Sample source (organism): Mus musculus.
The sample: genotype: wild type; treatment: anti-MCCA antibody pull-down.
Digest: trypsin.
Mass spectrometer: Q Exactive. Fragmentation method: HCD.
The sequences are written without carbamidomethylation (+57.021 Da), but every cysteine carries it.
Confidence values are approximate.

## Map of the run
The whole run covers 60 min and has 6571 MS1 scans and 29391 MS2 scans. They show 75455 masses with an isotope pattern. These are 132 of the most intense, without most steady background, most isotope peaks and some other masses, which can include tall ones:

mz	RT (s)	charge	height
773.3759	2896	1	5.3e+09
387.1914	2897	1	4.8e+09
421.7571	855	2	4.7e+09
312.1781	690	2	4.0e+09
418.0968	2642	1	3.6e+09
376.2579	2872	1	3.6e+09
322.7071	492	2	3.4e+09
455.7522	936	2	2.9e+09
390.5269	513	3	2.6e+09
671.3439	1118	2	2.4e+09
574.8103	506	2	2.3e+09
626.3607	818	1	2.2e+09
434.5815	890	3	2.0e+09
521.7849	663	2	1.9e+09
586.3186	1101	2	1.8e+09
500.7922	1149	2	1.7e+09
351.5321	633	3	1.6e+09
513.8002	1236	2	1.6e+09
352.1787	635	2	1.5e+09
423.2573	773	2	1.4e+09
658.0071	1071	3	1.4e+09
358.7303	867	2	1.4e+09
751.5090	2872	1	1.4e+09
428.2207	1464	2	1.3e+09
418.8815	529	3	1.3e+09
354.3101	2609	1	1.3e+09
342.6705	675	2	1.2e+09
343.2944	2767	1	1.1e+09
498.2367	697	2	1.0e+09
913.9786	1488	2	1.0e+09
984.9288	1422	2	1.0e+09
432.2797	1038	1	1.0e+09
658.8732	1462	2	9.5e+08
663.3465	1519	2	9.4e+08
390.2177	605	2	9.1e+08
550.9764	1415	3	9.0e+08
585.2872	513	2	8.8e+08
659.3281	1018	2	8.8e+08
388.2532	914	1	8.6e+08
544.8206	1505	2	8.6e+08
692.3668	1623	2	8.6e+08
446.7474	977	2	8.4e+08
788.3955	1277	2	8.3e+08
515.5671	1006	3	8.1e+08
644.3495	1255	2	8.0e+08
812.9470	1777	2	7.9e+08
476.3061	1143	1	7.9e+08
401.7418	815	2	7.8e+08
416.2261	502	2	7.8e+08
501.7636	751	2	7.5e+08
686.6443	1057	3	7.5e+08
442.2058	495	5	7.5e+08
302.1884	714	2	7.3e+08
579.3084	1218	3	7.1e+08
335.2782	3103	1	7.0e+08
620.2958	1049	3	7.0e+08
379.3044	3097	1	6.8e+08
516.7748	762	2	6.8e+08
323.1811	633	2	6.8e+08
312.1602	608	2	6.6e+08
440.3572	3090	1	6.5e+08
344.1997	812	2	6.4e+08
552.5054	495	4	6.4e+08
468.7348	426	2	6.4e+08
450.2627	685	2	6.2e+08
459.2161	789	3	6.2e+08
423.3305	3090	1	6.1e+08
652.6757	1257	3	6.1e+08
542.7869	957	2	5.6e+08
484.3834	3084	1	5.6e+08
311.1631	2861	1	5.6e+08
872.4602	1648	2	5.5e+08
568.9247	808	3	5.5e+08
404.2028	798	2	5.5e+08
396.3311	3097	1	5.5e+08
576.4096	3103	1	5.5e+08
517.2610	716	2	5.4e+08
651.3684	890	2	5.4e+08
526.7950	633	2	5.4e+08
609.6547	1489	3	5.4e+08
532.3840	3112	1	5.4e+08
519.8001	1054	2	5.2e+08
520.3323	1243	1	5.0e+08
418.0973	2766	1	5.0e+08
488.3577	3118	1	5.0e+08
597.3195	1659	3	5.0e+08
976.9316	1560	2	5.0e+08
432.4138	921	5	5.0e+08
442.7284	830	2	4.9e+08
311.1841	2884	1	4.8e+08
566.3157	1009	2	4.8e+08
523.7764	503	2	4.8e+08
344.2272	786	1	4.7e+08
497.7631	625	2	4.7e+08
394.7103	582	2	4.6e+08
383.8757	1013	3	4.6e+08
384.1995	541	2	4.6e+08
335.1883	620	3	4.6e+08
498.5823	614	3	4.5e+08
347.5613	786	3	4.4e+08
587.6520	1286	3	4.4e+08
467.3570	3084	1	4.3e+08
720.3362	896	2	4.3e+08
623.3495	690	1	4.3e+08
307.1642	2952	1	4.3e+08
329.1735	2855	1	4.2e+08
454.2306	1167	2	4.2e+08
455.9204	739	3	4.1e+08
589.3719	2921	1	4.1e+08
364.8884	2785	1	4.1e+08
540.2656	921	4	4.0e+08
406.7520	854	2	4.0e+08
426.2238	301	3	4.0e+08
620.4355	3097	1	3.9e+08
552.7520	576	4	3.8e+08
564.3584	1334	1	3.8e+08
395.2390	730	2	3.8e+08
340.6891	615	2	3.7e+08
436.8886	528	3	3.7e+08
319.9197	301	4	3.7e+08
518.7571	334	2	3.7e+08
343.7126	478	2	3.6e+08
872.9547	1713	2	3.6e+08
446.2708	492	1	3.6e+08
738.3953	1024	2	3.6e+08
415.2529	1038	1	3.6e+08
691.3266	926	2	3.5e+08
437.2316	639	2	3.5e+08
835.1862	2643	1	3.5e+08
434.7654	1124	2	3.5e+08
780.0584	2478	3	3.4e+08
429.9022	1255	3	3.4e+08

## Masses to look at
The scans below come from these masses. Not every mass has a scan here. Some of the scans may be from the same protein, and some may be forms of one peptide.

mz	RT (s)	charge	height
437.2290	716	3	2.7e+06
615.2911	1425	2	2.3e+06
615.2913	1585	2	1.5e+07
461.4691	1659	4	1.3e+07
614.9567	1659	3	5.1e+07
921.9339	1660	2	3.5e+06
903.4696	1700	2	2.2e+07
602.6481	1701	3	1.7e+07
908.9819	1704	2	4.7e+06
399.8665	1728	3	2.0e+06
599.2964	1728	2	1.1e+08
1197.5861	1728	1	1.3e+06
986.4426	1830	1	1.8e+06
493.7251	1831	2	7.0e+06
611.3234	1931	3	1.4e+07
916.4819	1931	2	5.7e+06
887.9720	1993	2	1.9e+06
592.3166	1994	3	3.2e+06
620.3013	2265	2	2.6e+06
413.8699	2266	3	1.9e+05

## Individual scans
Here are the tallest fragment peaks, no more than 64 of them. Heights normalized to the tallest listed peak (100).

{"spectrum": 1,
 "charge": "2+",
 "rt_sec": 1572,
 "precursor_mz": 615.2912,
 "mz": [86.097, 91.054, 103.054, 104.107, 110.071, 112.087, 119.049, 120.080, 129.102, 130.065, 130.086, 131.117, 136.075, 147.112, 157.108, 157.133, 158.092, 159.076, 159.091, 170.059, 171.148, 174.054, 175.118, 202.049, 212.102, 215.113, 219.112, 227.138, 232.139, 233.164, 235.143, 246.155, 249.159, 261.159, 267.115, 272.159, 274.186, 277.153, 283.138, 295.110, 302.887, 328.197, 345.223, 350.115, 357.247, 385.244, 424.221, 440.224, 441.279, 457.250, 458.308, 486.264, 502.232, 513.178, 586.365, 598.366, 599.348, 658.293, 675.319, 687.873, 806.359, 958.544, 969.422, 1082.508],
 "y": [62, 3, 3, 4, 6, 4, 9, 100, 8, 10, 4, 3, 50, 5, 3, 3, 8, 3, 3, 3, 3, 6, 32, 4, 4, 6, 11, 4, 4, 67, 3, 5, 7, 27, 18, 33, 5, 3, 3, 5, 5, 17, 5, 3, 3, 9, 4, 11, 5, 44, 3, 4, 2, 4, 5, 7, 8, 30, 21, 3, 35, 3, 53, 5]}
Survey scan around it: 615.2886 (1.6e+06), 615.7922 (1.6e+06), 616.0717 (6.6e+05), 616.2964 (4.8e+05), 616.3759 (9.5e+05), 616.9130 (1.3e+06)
Peptide matches:
  FLYMW[+31.9898]PNAR [90%]
From: Methylcrotonoyl-CoA carboxylase beta chain, mitochondrial (Mccc2, Q3ULD5)
Peaks accounted for: imm L/I 86.097, imm R-NH3 112.087, imm F 120.080, imm Y 136.075, y1-H2O 157.108, y1-NH3 158.092, imm W 159.091, y1 175.118, int. PN 212.102, a2 233.164, y2 246.155, int. LY-CO 249.159, b2 261.159, int. YM-CO 267.115, int. LY 277.153, int. PNA 283.138, int. YM 295.110, int. MW[+31.9898] 350.115, b3 424.221, y4-NH3 440.224, y4 457.250, int. YMW[+31.9898] 513.178, y5-NH3 658.293, y5 675.319, y6 806.359, y7 969.422, y8 1082.508

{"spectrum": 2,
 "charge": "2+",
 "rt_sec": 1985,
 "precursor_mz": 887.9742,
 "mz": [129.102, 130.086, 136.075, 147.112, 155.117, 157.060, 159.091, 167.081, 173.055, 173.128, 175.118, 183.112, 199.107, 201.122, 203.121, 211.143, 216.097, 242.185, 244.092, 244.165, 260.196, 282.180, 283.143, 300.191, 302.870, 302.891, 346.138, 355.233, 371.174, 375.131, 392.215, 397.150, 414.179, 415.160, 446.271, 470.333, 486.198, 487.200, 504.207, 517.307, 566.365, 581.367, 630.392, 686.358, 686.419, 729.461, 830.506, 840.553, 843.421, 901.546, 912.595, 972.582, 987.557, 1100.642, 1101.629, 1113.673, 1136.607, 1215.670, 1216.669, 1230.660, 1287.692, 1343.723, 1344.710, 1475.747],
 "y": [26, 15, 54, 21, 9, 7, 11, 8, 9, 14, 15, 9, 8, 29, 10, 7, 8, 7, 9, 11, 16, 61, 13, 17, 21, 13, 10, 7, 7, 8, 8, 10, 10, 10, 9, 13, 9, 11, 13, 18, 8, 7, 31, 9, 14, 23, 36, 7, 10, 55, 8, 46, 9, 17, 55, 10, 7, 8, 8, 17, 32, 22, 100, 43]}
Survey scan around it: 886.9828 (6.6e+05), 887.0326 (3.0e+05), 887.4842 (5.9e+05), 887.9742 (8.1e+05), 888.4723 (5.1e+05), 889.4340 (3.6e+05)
Peptide matches:
  ISVMGGEQ[+0.9840]AATVLATVAR [98%]
From: Methylcrotonoyl-CoA carboxylase beta chain, mitochondrial (Mccc2, Q3ULD5)
Peaks accounted for: a2 173.128, y1 175.118, b2-H2O 183.112, b2 201.122, int. GGE 244.092, b3-H2O 282.180, b3 300.191, int. MGGE 375.131, y4 446.271, y5 517.307, y6 630.392, y7 729.461, y8 830.506, y9 901.546, y10 972.582, y11 1101.629, y12 1230.660, y13 1287.692, y14 1344.710, y15 1475.747

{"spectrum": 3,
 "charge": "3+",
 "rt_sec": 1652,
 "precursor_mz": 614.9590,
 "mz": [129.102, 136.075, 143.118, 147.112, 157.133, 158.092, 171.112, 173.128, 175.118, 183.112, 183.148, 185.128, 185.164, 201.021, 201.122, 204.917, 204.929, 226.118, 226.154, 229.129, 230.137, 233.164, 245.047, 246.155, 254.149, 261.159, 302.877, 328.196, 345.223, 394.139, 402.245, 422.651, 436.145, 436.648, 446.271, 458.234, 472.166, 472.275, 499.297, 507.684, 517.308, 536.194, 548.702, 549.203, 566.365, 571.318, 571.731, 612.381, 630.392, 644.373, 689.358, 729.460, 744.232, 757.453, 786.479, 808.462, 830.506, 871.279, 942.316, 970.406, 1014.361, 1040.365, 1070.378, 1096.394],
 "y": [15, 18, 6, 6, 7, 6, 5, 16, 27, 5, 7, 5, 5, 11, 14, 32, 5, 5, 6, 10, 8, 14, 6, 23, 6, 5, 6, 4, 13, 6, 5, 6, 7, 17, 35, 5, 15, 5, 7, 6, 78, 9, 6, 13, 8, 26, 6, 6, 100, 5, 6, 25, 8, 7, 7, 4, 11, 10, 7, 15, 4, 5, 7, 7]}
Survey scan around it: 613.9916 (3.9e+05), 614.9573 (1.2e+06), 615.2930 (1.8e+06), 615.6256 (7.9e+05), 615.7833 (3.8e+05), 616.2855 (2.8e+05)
Relative to scan 2, the neutral mass is about 67.92 Da heavier. Shared peaks include scan 2's b2, y1, y4, y5, y6, y7 and y8.
Peptide matches:
  ISVM[+15.9949]GGEQAATVLATVAR and an iron(III) ion in place of three protons (+52.911 Da), position not fixed by the fragments [90%]
From: Methylcrotonoyl-CoA carboxylase beta chain, mitochondrial (Mccc2, Q3ULD5)
Peaks accounted for: int. VA-CO 143.118, int. LA-CO 157.133, y1-NH3 158.092, int. VA 171.112, a2 173.128, y1 175.118, b2-H2O 183.112, int. LA 185.128, b2 201.122, y2-NH3 229.129, y2 246.155, y3-NH3 328.196, y3 345.223, y4 446.271, y5-H2O 499.297, y5 517.308, y6-H2O 612.381, y6 630.392, y7 729.460, y8 830.506, b8 871.279, b9 942.316, b11-H2O 1096.394

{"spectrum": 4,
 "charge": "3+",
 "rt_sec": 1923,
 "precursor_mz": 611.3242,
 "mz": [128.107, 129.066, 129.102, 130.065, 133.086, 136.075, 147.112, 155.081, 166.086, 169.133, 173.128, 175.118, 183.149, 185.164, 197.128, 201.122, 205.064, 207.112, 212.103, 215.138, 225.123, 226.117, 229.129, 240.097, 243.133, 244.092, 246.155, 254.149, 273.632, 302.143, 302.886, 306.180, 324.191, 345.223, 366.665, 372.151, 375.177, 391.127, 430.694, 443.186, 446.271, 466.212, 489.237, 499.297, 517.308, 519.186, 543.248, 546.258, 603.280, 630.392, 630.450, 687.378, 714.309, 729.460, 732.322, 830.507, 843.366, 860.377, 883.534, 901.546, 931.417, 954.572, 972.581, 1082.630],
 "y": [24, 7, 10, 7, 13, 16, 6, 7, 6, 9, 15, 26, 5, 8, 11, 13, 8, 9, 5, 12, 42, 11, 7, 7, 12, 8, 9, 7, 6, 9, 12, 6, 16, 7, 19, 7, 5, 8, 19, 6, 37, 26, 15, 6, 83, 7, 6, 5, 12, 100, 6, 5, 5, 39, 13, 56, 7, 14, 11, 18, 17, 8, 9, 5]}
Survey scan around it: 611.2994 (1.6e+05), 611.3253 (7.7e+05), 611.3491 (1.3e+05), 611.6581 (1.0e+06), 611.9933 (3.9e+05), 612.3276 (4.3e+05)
Compared with scan 3, this peptide measures about 10.90 Da lighter. Recurring here: scan 3's y1, y2, y3, y4, y5, y6, y7 and y8. Shifted by that mass: that scan's b8 to 860.377, b9 to 931.417.
Peptide matches:
  [+42.0106]-ISVM[+15.9949]GGEQAATVLATVAR [85%]
  something else [15%]
From: Methylcrotonoyl-CoA carboxylase beta chain, mitochondrial (Mccc2, Q3ULD5)
Peaks accounted for: a1 128.107, int. TV-CO 173.128, y1 175.118, int. TV 201.122, int. M[+15.9949]G 205.064, a2 215.138, b2-H2O 225.123, y2-NH3 229.129, b2 243.133, int. GGE 244.092, y2 246.155, b3-H2O 324.191, y3 345.223, int. GGEQ 372.151, int. M[+15.9949]GGE 391.127, y4 446.271, b4 489.237, y5-H2O 499.297, y5 517.308, b5 546.258, b6 603.280, y6 630.392, b7-H2O 714.309, y7 729.460, b7 732.322, y8 830.507, b8 860.377, y9-H2O 883.534, y9 901.546, b9 931.417, y10-H2O 954.572, y10 972.581, y11-H2O 1082.630

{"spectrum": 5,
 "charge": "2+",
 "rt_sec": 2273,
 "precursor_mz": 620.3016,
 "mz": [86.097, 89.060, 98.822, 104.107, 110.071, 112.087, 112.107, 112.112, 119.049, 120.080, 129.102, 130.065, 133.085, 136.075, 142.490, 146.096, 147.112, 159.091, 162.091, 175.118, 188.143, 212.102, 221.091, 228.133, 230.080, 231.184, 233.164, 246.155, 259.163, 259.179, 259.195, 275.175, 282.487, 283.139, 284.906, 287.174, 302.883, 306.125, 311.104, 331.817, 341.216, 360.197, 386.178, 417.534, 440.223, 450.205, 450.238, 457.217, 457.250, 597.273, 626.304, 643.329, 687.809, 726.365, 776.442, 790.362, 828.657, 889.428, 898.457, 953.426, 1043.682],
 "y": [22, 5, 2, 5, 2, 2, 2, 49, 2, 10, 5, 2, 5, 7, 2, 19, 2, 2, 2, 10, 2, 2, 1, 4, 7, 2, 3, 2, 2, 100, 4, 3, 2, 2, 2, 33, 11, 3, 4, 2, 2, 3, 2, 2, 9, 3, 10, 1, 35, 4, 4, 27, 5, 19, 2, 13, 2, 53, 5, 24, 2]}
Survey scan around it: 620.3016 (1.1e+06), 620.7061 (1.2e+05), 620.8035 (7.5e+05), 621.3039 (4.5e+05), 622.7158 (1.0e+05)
Compared with scan 1, this peptide measures about 10.02 Da heavier. Recurring here: that scan's y1, y2 and y4.
Peptide matches:
  [+26.0157]-FLYM[+15.9949]WPNAR [85%]
  something else [15%]
From: Methylcrotonoyl-CoA carboxylase beta chain, mitochondrial (Mccc2, Q3ULD5)
Peaks accounted for: imm L/I 86.097, imm R-NH3 112.087, imm F 120.080, imm Y 136.075, a1 146.096, imm W 159.091, y1 175.118, int. PN 212.102, y2 246.155, a2 259.179, int. PNA 283.139, b2 287.174, int. YM[+15.9949] 311.104, y3 360.197, y4-NH3 440.223, b3 450.238, y4 457.250, b4 597.273, y5-NH3 626.304, y5 643.329, y6-CH4SO 726.365, y6 790.362, y7-CH4SO 889.428, y7 953.426

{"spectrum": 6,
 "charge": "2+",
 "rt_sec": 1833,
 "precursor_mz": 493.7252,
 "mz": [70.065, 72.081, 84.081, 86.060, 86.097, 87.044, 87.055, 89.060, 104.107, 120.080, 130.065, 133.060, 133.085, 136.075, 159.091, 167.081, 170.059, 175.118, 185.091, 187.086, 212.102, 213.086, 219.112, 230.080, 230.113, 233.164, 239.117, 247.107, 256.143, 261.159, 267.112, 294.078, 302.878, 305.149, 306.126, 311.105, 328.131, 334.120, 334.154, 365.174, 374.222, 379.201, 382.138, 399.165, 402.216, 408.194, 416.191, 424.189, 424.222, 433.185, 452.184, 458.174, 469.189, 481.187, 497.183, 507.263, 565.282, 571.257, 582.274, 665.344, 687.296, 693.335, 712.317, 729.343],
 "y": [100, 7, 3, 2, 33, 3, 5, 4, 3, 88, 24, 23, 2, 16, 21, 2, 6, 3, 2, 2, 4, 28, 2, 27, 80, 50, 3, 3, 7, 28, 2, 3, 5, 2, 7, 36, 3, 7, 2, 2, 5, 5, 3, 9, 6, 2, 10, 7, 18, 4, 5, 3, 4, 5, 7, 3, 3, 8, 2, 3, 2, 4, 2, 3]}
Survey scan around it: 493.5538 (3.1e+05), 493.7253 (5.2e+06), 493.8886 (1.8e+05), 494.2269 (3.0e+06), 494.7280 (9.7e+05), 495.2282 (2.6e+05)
Peptide matches:
  FLYM[+15.9949]WPN [98%]
From: Methylcrotonoyl-CoA carboxylase beta chain, mitochondrial (Mccc2, Q3ULD5)
Peaks accounted for: imm P 70.065, imm L/I 86.097, imm N 87.055, imm F 120.080, y1 133.060, imm Y 136.075, imm W 159.091, y2-H2O 212.102, y2-NH3 213.086, y2 230.113, a2 233.164, b2 261.159, int. M[+15.9949]W-CO 306.126, int. YM[+15.9949] 311.105, int. M[+15.9949]W 334.120, y3-NH3 399.165, y3 416.191, int. LYM[+15.9949] 424.189, b3 424.222, int. YM[+15.9949]W 497.183, b4 571.257, b5-CH4SO 693.335

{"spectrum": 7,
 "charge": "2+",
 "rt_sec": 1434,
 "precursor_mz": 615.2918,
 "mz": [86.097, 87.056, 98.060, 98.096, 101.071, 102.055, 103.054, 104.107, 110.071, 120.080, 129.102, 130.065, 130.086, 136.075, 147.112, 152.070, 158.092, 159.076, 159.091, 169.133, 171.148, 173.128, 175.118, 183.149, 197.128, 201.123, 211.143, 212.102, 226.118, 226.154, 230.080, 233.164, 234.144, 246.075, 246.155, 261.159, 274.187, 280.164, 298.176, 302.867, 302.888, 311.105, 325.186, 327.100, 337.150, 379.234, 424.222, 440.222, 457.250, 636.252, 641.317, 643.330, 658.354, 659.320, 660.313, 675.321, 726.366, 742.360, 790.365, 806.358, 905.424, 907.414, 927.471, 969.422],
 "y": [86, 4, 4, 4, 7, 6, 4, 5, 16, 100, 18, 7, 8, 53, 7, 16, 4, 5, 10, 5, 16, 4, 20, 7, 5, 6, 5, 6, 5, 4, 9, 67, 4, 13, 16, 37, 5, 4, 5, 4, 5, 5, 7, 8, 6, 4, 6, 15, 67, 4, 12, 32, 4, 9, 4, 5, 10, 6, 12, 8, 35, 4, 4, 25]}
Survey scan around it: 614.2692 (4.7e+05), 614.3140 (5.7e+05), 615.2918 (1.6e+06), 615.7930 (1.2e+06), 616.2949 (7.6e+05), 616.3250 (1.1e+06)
Relative to scan 5, this peptide measures about 10.02 Da lighter. The peaks in common include scan 5's y1, y2 and y4.
Peptide matches:
  FLYM[+15.9949]W[+15.9949]PNAR [90%]
From: Methylcrotonoyl-CoA carboxylase beta chain, mitochondrial (Mccc2, Q3ULD5)
Peaks accounted for: imm L/I 86.097, imm N 87.056, imm F 120.080, imm Y 136.075, y1-NH3 158.092, imm W 159.091, y1 175.118, int. PN 212.102, a2 233.164, y2 246.155, b2 261.159, int. YM[+15.9949] 311.105, b3 424.222, y4-NH3 440.222, y4 457.250, y5 659.320, y6-CH4SO 742.360, y6 806.358, y7-CH4SO 905.424, y7 969.422

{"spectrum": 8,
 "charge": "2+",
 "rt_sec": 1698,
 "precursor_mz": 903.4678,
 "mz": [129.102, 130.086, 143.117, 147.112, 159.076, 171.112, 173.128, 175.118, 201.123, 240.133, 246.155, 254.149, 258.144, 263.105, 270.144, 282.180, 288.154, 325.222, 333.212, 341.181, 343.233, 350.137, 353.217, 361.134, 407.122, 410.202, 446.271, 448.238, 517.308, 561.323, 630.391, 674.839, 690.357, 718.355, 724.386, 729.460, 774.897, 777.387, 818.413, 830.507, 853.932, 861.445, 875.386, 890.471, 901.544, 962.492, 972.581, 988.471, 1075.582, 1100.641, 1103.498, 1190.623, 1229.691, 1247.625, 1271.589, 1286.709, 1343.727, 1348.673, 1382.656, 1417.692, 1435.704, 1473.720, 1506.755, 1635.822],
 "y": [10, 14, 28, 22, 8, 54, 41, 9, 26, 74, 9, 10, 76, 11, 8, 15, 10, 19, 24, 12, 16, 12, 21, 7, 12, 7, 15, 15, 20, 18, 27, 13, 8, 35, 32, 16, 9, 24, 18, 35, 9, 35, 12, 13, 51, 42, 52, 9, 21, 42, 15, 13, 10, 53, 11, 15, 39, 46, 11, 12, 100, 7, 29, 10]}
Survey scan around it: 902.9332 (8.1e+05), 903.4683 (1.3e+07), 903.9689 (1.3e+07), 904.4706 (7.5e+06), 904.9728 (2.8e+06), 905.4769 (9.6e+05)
Relative to scan 2, this peptide measures about 30.99 Da heavier. The peaks in common include that scan's y1, y4, y5, y6, y7, y8, y9 and y10. Shifted by that mass: that scan's y15 to 1506.755.
Peptide matches:
  ISVM[+31.9898]GGEQAATVLATVAR [90%]
From: Methylcrotonoyl-CoA carboxylase beta chain, mitochondrial (Mccc2, Q3ULD5)
Peaks accounted for: a2 173.128, y1 175.118, b2 201.123, y2 246.155, b3-H2O 282.180, int. SVM[+31.9898] 350.137, int. M[+31.9898]GGE 407.122, y4 446.271, y5 517.308, y6 630.391, y7 729.460, y8 830.507, y9 901.544, y10 972.581, y11 1100.641, y12 1229.691, y13 1286.709, y14 1343.727, y15 1506.755

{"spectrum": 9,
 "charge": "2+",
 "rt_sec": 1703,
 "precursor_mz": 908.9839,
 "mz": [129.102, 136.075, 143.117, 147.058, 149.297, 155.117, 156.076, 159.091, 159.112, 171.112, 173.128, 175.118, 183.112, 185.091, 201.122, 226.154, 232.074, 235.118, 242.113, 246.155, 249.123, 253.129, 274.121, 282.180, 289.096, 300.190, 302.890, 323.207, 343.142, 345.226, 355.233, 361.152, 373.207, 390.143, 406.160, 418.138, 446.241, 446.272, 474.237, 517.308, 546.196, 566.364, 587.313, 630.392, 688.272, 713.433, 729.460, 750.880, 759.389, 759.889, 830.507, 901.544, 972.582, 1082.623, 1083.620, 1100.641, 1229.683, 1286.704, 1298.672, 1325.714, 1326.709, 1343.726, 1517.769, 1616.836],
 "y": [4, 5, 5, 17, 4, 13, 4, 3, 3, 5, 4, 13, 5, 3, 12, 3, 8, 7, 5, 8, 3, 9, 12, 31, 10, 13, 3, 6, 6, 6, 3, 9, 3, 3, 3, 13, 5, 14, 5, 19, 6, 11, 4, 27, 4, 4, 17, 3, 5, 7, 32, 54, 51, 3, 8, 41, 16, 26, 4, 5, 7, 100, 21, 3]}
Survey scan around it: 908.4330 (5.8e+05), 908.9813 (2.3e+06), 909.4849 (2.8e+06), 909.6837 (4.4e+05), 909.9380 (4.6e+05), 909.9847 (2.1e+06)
Peptide matches: none found

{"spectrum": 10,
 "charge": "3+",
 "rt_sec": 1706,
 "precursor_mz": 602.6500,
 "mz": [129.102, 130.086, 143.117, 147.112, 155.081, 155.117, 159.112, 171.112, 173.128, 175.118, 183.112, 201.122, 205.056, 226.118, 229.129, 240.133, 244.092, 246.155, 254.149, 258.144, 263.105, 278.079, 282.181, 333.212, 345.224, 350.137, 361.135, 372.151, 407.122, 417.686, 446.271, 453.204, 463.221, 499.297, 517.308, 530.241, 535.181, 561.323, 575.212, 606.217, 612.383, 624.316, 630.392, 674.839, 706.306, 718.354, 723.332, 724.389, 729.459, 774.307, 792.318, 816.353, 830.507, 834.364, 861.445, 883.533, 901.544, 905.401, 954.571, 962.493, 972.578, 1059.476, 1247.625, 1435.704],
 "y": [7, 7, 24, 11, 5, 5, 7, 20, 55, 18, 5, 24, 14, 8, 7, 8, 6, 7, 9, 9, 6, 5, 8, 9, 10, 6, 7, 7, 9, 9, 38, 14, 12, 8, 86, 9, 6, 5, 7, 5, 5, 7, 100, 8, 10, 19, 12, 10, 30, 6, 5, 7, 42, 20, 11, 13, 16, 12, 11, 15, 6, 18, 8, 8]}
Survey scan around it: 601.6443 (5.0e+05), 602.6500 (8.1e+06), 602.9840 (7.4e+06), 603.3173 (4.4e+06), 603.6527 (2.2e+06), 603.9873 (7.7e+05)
The same neutral mass as scan 8, at another charge and at about the same time. Shared peaks include scan 8's y2, y4, y5, y6, y7, y8, y9 and y10.
Peptide matches:
  ISVM[+31.9898]GGEQAATVLATVAR [90%]
From: Methylcrotonoyl-CoA carboxylase beta chain, mitochondrial (Mccc2, Q3ULD5)
Peaks accounted for: int. VA-CO 143.117, int. VA 171.112, a2 173.128, y1 175.118, b2-H2O 183.112, b2 201.122, y2-NH3 229.129, int. GGE 244.092, y2 246.155, int. VM[+31.9898] 263.105, int. M[+31.9898]GG 278.079, b3-H2O 282.181, y3 345.224, int. SVM[+31.9898] 350.137, int. GGEQ 372.151, int. M[+31.9898]GGE 407.122, y4 446.271, b4 463.221, y5-H2O 499.297, y5 517.308, y6-H2O 612.383, y6 630.392, b7 706.306, y7 729.459, b8-H2O 816.353, y8 830.507, b8 834.364, y9-H2O 883.533, y9 901.544, b9 905.401, y10-H2O 954.571, y10 972.578, b11-H2O 1059.476

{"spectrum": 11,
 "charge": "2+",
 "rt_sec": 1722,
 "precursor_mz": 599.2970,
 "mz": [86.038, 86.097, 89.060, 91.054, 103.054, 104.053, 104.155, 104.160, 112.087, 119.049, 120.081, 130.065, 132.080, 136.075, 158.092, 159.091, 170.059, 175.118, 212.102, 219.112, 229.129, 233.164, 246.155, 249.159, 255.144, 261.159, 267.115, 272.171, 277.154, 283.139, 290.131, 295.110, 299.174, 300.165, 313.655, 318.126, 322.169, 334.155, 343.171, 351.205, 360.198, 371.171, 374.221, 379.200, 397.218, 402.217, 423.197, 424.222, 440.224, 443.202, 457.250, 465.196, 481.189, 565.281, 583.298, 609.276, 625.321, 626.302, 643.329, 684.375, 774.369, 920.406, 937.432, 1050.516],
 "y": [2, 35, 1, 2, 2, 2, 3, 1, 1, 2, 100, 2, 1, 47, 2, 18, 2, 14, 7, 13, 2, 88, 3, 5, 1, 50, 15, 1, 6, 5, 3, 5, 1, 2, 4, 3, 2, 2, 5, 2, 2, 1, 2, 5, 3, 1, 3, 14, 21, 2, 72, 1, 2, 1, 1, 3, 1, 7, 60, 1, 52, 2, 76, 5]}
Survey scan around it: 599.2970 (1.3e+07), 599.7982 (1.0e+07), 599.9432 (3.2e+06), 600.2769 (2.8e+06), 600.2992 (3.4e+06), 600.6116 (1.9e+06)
Against scan 1, the neutral mass is about 31.99 Da lighter. The peaks in common include scan 1's b2, b3, y1, y2 and y4. Shifted by that mass: scan 1's y5 to 643.329, y6 to 774.369, y7 to 937.432, y8 to 1050.516.
Peptide matches:
  FLYMWPNAR [99%]
From: Methylcrotonoyl-CoA carboxylase beta chain, mitochondrial (Mccc2, Q3ULD5)
Peaks accounted for: imm L/I 86.097, imm M 104.053, imm R-NH3 112.087, imm F 120.081, imm Y 136.075, y1-NH3 158.092, imm W 159.091, y1 175.118, int. PN 212.102, y4++ 229.129, a2 233.164, y2 246.155, int. LY-CO 249.159, b2 261.159, int. YM-CO 267.115, int. LY 277.154, int. PNA 283.139, int. MW-CO 290.131, int. YM 295.110, y5-NH3++ 313.655, int. MW 318.126, y5++ 322.169, y3-NH3 343.171, y3 360.198, b3 424.222, y4-NH3 440.224, y4 457.250, int. YMW 481.189, y5-NH3 626.302, y5 643.329, y6 774.369, y7-NH3 920.406, y7 937.432, y8 1050.516

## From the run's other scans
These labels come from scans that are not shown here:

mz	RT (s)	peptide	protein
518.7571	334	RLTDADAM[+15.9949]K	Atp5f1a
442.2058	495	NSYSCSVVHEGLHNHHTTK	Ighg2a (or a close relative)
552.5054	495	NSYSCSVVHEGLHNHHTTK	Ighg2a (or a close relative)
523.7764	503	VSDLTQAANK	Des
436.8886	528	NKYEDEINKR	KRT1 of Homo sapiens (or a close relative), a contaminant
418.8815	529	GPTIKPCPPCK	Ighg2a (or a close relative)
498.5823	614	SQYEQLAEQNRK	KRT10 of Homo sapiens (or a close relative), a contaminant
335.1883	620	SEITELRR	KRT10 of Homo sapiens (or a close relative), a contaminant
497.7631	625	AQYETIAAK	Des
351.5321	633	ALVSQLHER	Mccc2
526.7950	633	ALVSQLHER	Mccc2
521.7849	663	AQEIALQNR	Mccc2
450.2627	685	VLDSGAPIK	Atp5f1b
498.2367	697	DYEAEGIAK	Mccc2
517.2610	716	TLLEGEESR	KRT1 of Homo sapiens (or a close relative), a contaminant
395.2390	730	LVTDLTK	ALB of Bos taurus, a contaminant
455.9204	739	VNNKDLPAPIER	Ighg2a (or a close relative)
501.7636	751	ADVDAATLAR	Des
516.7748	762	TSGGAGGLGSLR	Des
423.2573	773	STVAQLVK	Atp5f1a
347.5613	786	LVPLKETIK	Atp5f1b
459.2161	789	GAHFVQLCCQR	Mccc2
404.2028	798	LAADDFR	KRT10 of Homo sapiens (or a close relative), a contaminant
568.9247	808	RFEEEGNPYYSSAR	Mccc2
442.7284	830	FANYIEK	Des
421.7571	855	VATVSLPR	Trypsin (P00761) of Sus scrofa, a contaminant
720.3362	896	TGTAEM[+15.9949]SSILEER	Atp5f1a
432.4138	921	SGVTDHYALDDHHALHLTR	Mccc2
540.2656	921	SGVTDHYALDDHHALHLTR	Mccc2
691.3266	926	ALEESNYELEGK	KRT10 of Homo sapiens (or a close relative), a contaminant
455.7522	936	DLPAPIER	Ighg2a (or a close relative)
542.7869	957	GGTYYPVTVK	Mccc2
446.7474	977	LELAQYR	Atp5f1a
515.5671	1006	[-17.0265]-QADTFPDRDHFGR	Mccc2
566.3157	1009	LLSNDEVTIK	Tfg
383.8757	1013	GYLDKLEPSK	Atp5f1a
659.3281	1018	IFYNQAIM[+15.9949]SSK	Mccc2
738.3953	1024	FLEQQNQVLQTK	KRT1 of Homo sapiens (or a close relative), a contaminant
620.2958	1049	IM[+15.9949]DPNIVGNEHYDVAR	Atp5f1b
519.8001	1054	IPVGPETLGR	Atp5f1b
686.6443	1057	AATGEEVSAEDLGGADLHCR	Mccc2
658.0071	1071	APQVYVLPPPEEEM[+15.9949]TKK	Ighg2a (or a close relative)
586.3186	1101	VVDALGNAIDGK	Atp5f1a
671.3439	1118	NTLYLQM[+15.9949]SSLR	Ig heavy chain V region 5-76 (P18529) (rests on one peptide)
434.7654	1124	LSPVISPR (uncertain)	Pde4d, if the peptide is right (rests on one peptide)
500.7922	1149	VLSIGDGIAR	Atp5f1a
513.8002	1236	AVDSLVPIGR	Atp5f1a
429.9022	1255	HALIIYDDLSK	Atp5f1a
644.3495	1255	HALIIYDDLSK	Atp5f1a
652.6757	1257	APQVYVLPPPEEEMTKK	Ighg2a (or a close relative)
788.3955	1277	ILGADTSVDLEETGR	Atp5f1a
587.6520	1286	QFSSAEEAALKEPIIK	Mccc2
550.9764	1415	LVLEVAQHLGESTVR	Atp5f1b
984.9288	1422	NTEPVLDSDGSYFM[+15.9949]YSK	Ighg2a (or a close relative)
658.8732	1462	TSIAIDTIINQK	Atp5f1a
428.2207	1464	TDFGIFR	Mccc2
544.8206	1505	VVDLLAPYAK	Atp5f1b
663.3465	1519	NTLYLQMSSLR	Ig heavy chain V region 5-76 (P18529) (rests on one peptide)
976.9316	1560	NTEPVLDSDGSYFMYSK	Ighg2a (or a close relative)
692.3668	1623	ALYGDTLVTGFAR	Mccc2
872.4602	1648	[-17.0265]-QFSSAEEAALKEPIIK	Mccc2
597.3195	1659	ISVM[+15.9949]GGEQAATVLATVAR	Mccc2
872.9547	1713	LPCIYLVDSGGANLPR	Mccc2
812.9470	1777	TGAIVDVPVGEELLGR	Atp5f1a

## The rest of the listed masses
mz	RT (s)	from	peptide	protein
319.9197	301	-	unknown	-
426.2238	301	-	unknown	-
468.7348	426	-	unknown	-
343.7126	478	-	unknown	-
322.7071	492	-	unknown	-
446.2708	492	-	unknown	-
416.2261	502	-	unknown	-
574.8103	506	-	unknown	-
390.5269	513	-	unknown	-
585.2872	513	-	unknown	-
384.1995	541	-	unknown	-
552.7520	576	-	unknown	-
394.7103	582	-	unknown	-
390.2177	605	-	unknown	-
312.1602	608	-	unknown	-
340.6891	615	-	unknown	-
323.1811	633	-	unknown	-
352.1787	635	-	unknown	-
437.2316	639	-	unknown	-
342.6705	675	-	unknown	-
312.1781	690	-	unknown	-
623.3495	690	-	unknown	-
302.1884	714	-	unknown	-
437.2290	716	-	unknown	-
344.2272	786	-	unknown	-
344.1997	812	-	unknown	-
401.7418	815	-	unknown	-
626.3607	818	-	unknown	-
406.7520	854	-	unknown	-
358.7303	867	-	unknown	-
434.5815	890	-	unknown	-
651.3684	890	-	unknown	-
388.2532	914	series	probably an ethoxylated polymer, one of a series with steps of C2H4O	-
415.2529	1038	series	probably an ethoxylated polymer, one of a series with steps of C2H4O	-
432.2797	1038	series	probably an ethoxylated polymer, one of a series with steps of C2H4O	-
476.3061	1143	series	probably an ethoxylated polymer, one of a series with steps of C2H4O	-
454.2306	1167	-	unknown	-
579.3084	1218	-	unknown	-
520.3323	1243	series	probably an ethoxylated polymer, one of a series with steps of C2H4O	-
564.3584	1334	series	probably an ethoxylated polymer, one of a series with steps of C2H4O	-
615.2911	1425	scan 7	FLYM[+15.9949]W[+15.9949]PNAR	Mccc2
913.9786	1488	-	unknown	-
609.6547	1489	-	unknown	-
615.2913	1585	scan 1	FLYMW[+31.9898]PNAR	Mccc2
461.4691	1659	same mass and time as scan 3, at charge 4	ISVM[+15.9949]GGEQAATVLATVAR with an iron(III) ion in place of three protons (+52.911 Da) (unlocalised)	Mccc2
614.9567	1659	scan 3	ISVM[+15.9949]GGEQAATVLATVAR plus an iron(III) ion in place of three protons (+52.911 Da), site not determined	Mccc2
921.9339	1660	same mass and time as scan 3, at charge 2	ISVM[+15.9949]GGEQAATVLATVAR, carrying an iron(III) ion in place of three protons (+52.911 Da) at an undetermined site	Mccc2
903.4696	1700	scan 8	ISVM[+31.9898]GGEQAATVLATVAR	Mccc2
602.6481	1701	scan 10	ISVM[+31.9898]GGEQAATVLATVAR	Mccc2
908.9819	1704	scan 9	unknown	-
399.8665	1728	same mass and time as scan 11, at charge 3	FLYMWPNAR	Mccc2
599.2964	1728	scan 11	FLYMWPNAR	Mccc2
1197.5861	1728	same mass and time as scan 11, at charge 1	FLYMWPNAR	Mccc2
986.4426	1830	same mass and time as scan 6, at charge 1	FLYM[+15.9949]WPN	Mccc2
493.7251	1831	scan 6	FLYM[+15.9949]WPN	Mccc2
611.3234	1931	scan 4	[+42.0106]-ISVM[+15.9949]GGEQAATVLATVAR	Mccc2
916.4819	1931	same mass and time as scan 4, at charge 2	[+42.0106]-ISVM[+15.9949]GGEQAATVLATVAR	Mccc2
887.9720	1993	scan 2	ISVMGGEQ[+0.9840]AATVLATVAR	Mccc2
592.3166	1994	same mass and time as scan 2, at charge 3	ISVMGGEQ[+0.9840]AATVLATVAR	Mccc2
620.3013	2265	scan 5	[+26.0157]-FLYM[+15.9949]WPNAR	Mccc2
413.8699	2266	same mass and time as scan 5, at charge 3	[+26.0157]-FLYM[+15.9949]WPNAR	Mccc2
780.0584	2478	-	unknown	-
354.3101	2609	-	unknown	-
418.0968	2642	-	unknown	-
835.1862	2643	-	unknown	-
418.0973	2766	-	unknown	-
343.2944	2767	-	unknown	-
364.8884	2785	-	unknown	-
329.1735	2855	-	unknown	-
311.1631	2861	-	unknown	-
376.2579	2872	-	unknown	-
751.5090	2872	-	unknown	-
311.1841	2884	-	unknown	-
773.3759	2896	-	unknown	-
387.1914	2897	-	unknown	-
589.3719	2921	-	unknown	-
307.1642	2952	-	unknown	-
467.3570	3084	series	probably an ethoxylated polymer, one of a series with steps of C2H4O	-
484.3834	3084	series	probably an ethoxylated polymer, one of a series with steps of C2H4O	-
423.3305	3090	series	probably an ethoxylated polymer, one of a series with steps of C2H4O	-
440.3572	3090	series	probably an ethoxylated polymer, one of a series with steps of C2H4O	-
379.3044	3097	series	probably an ethoxylated polymer, one of a series with steps of C2H4O	-
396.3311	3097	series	probably an ethoxylated polymer, one of a series with steps of C2H4O	-
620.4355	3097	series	probably an ethoxylated polymer, one of a series with steps of C2H4O	-
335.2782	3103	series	probably an ethoxylated polymer, one of a series with steps of C2H4O	-
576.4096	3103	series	probably an ethoxylated polymer, one of a series with steps of C2H4O	-
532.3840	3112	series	probably an ethoxylated polymer, one of a series with steps of C2H4O	-
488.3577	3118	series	probably an ethoxylated polymer, one of a series with steps of C2H4O	-

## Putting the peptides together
- Scans 1, 2, 3, 4, 5, 6, 7, 8, 10 and 11: 3 peptides of Methylcrotonoyl-CoA carboxylase beta chain, mitochondrial (Mccc2, Q3ULD5). These scans cover residues 461-487 of its 563 residues.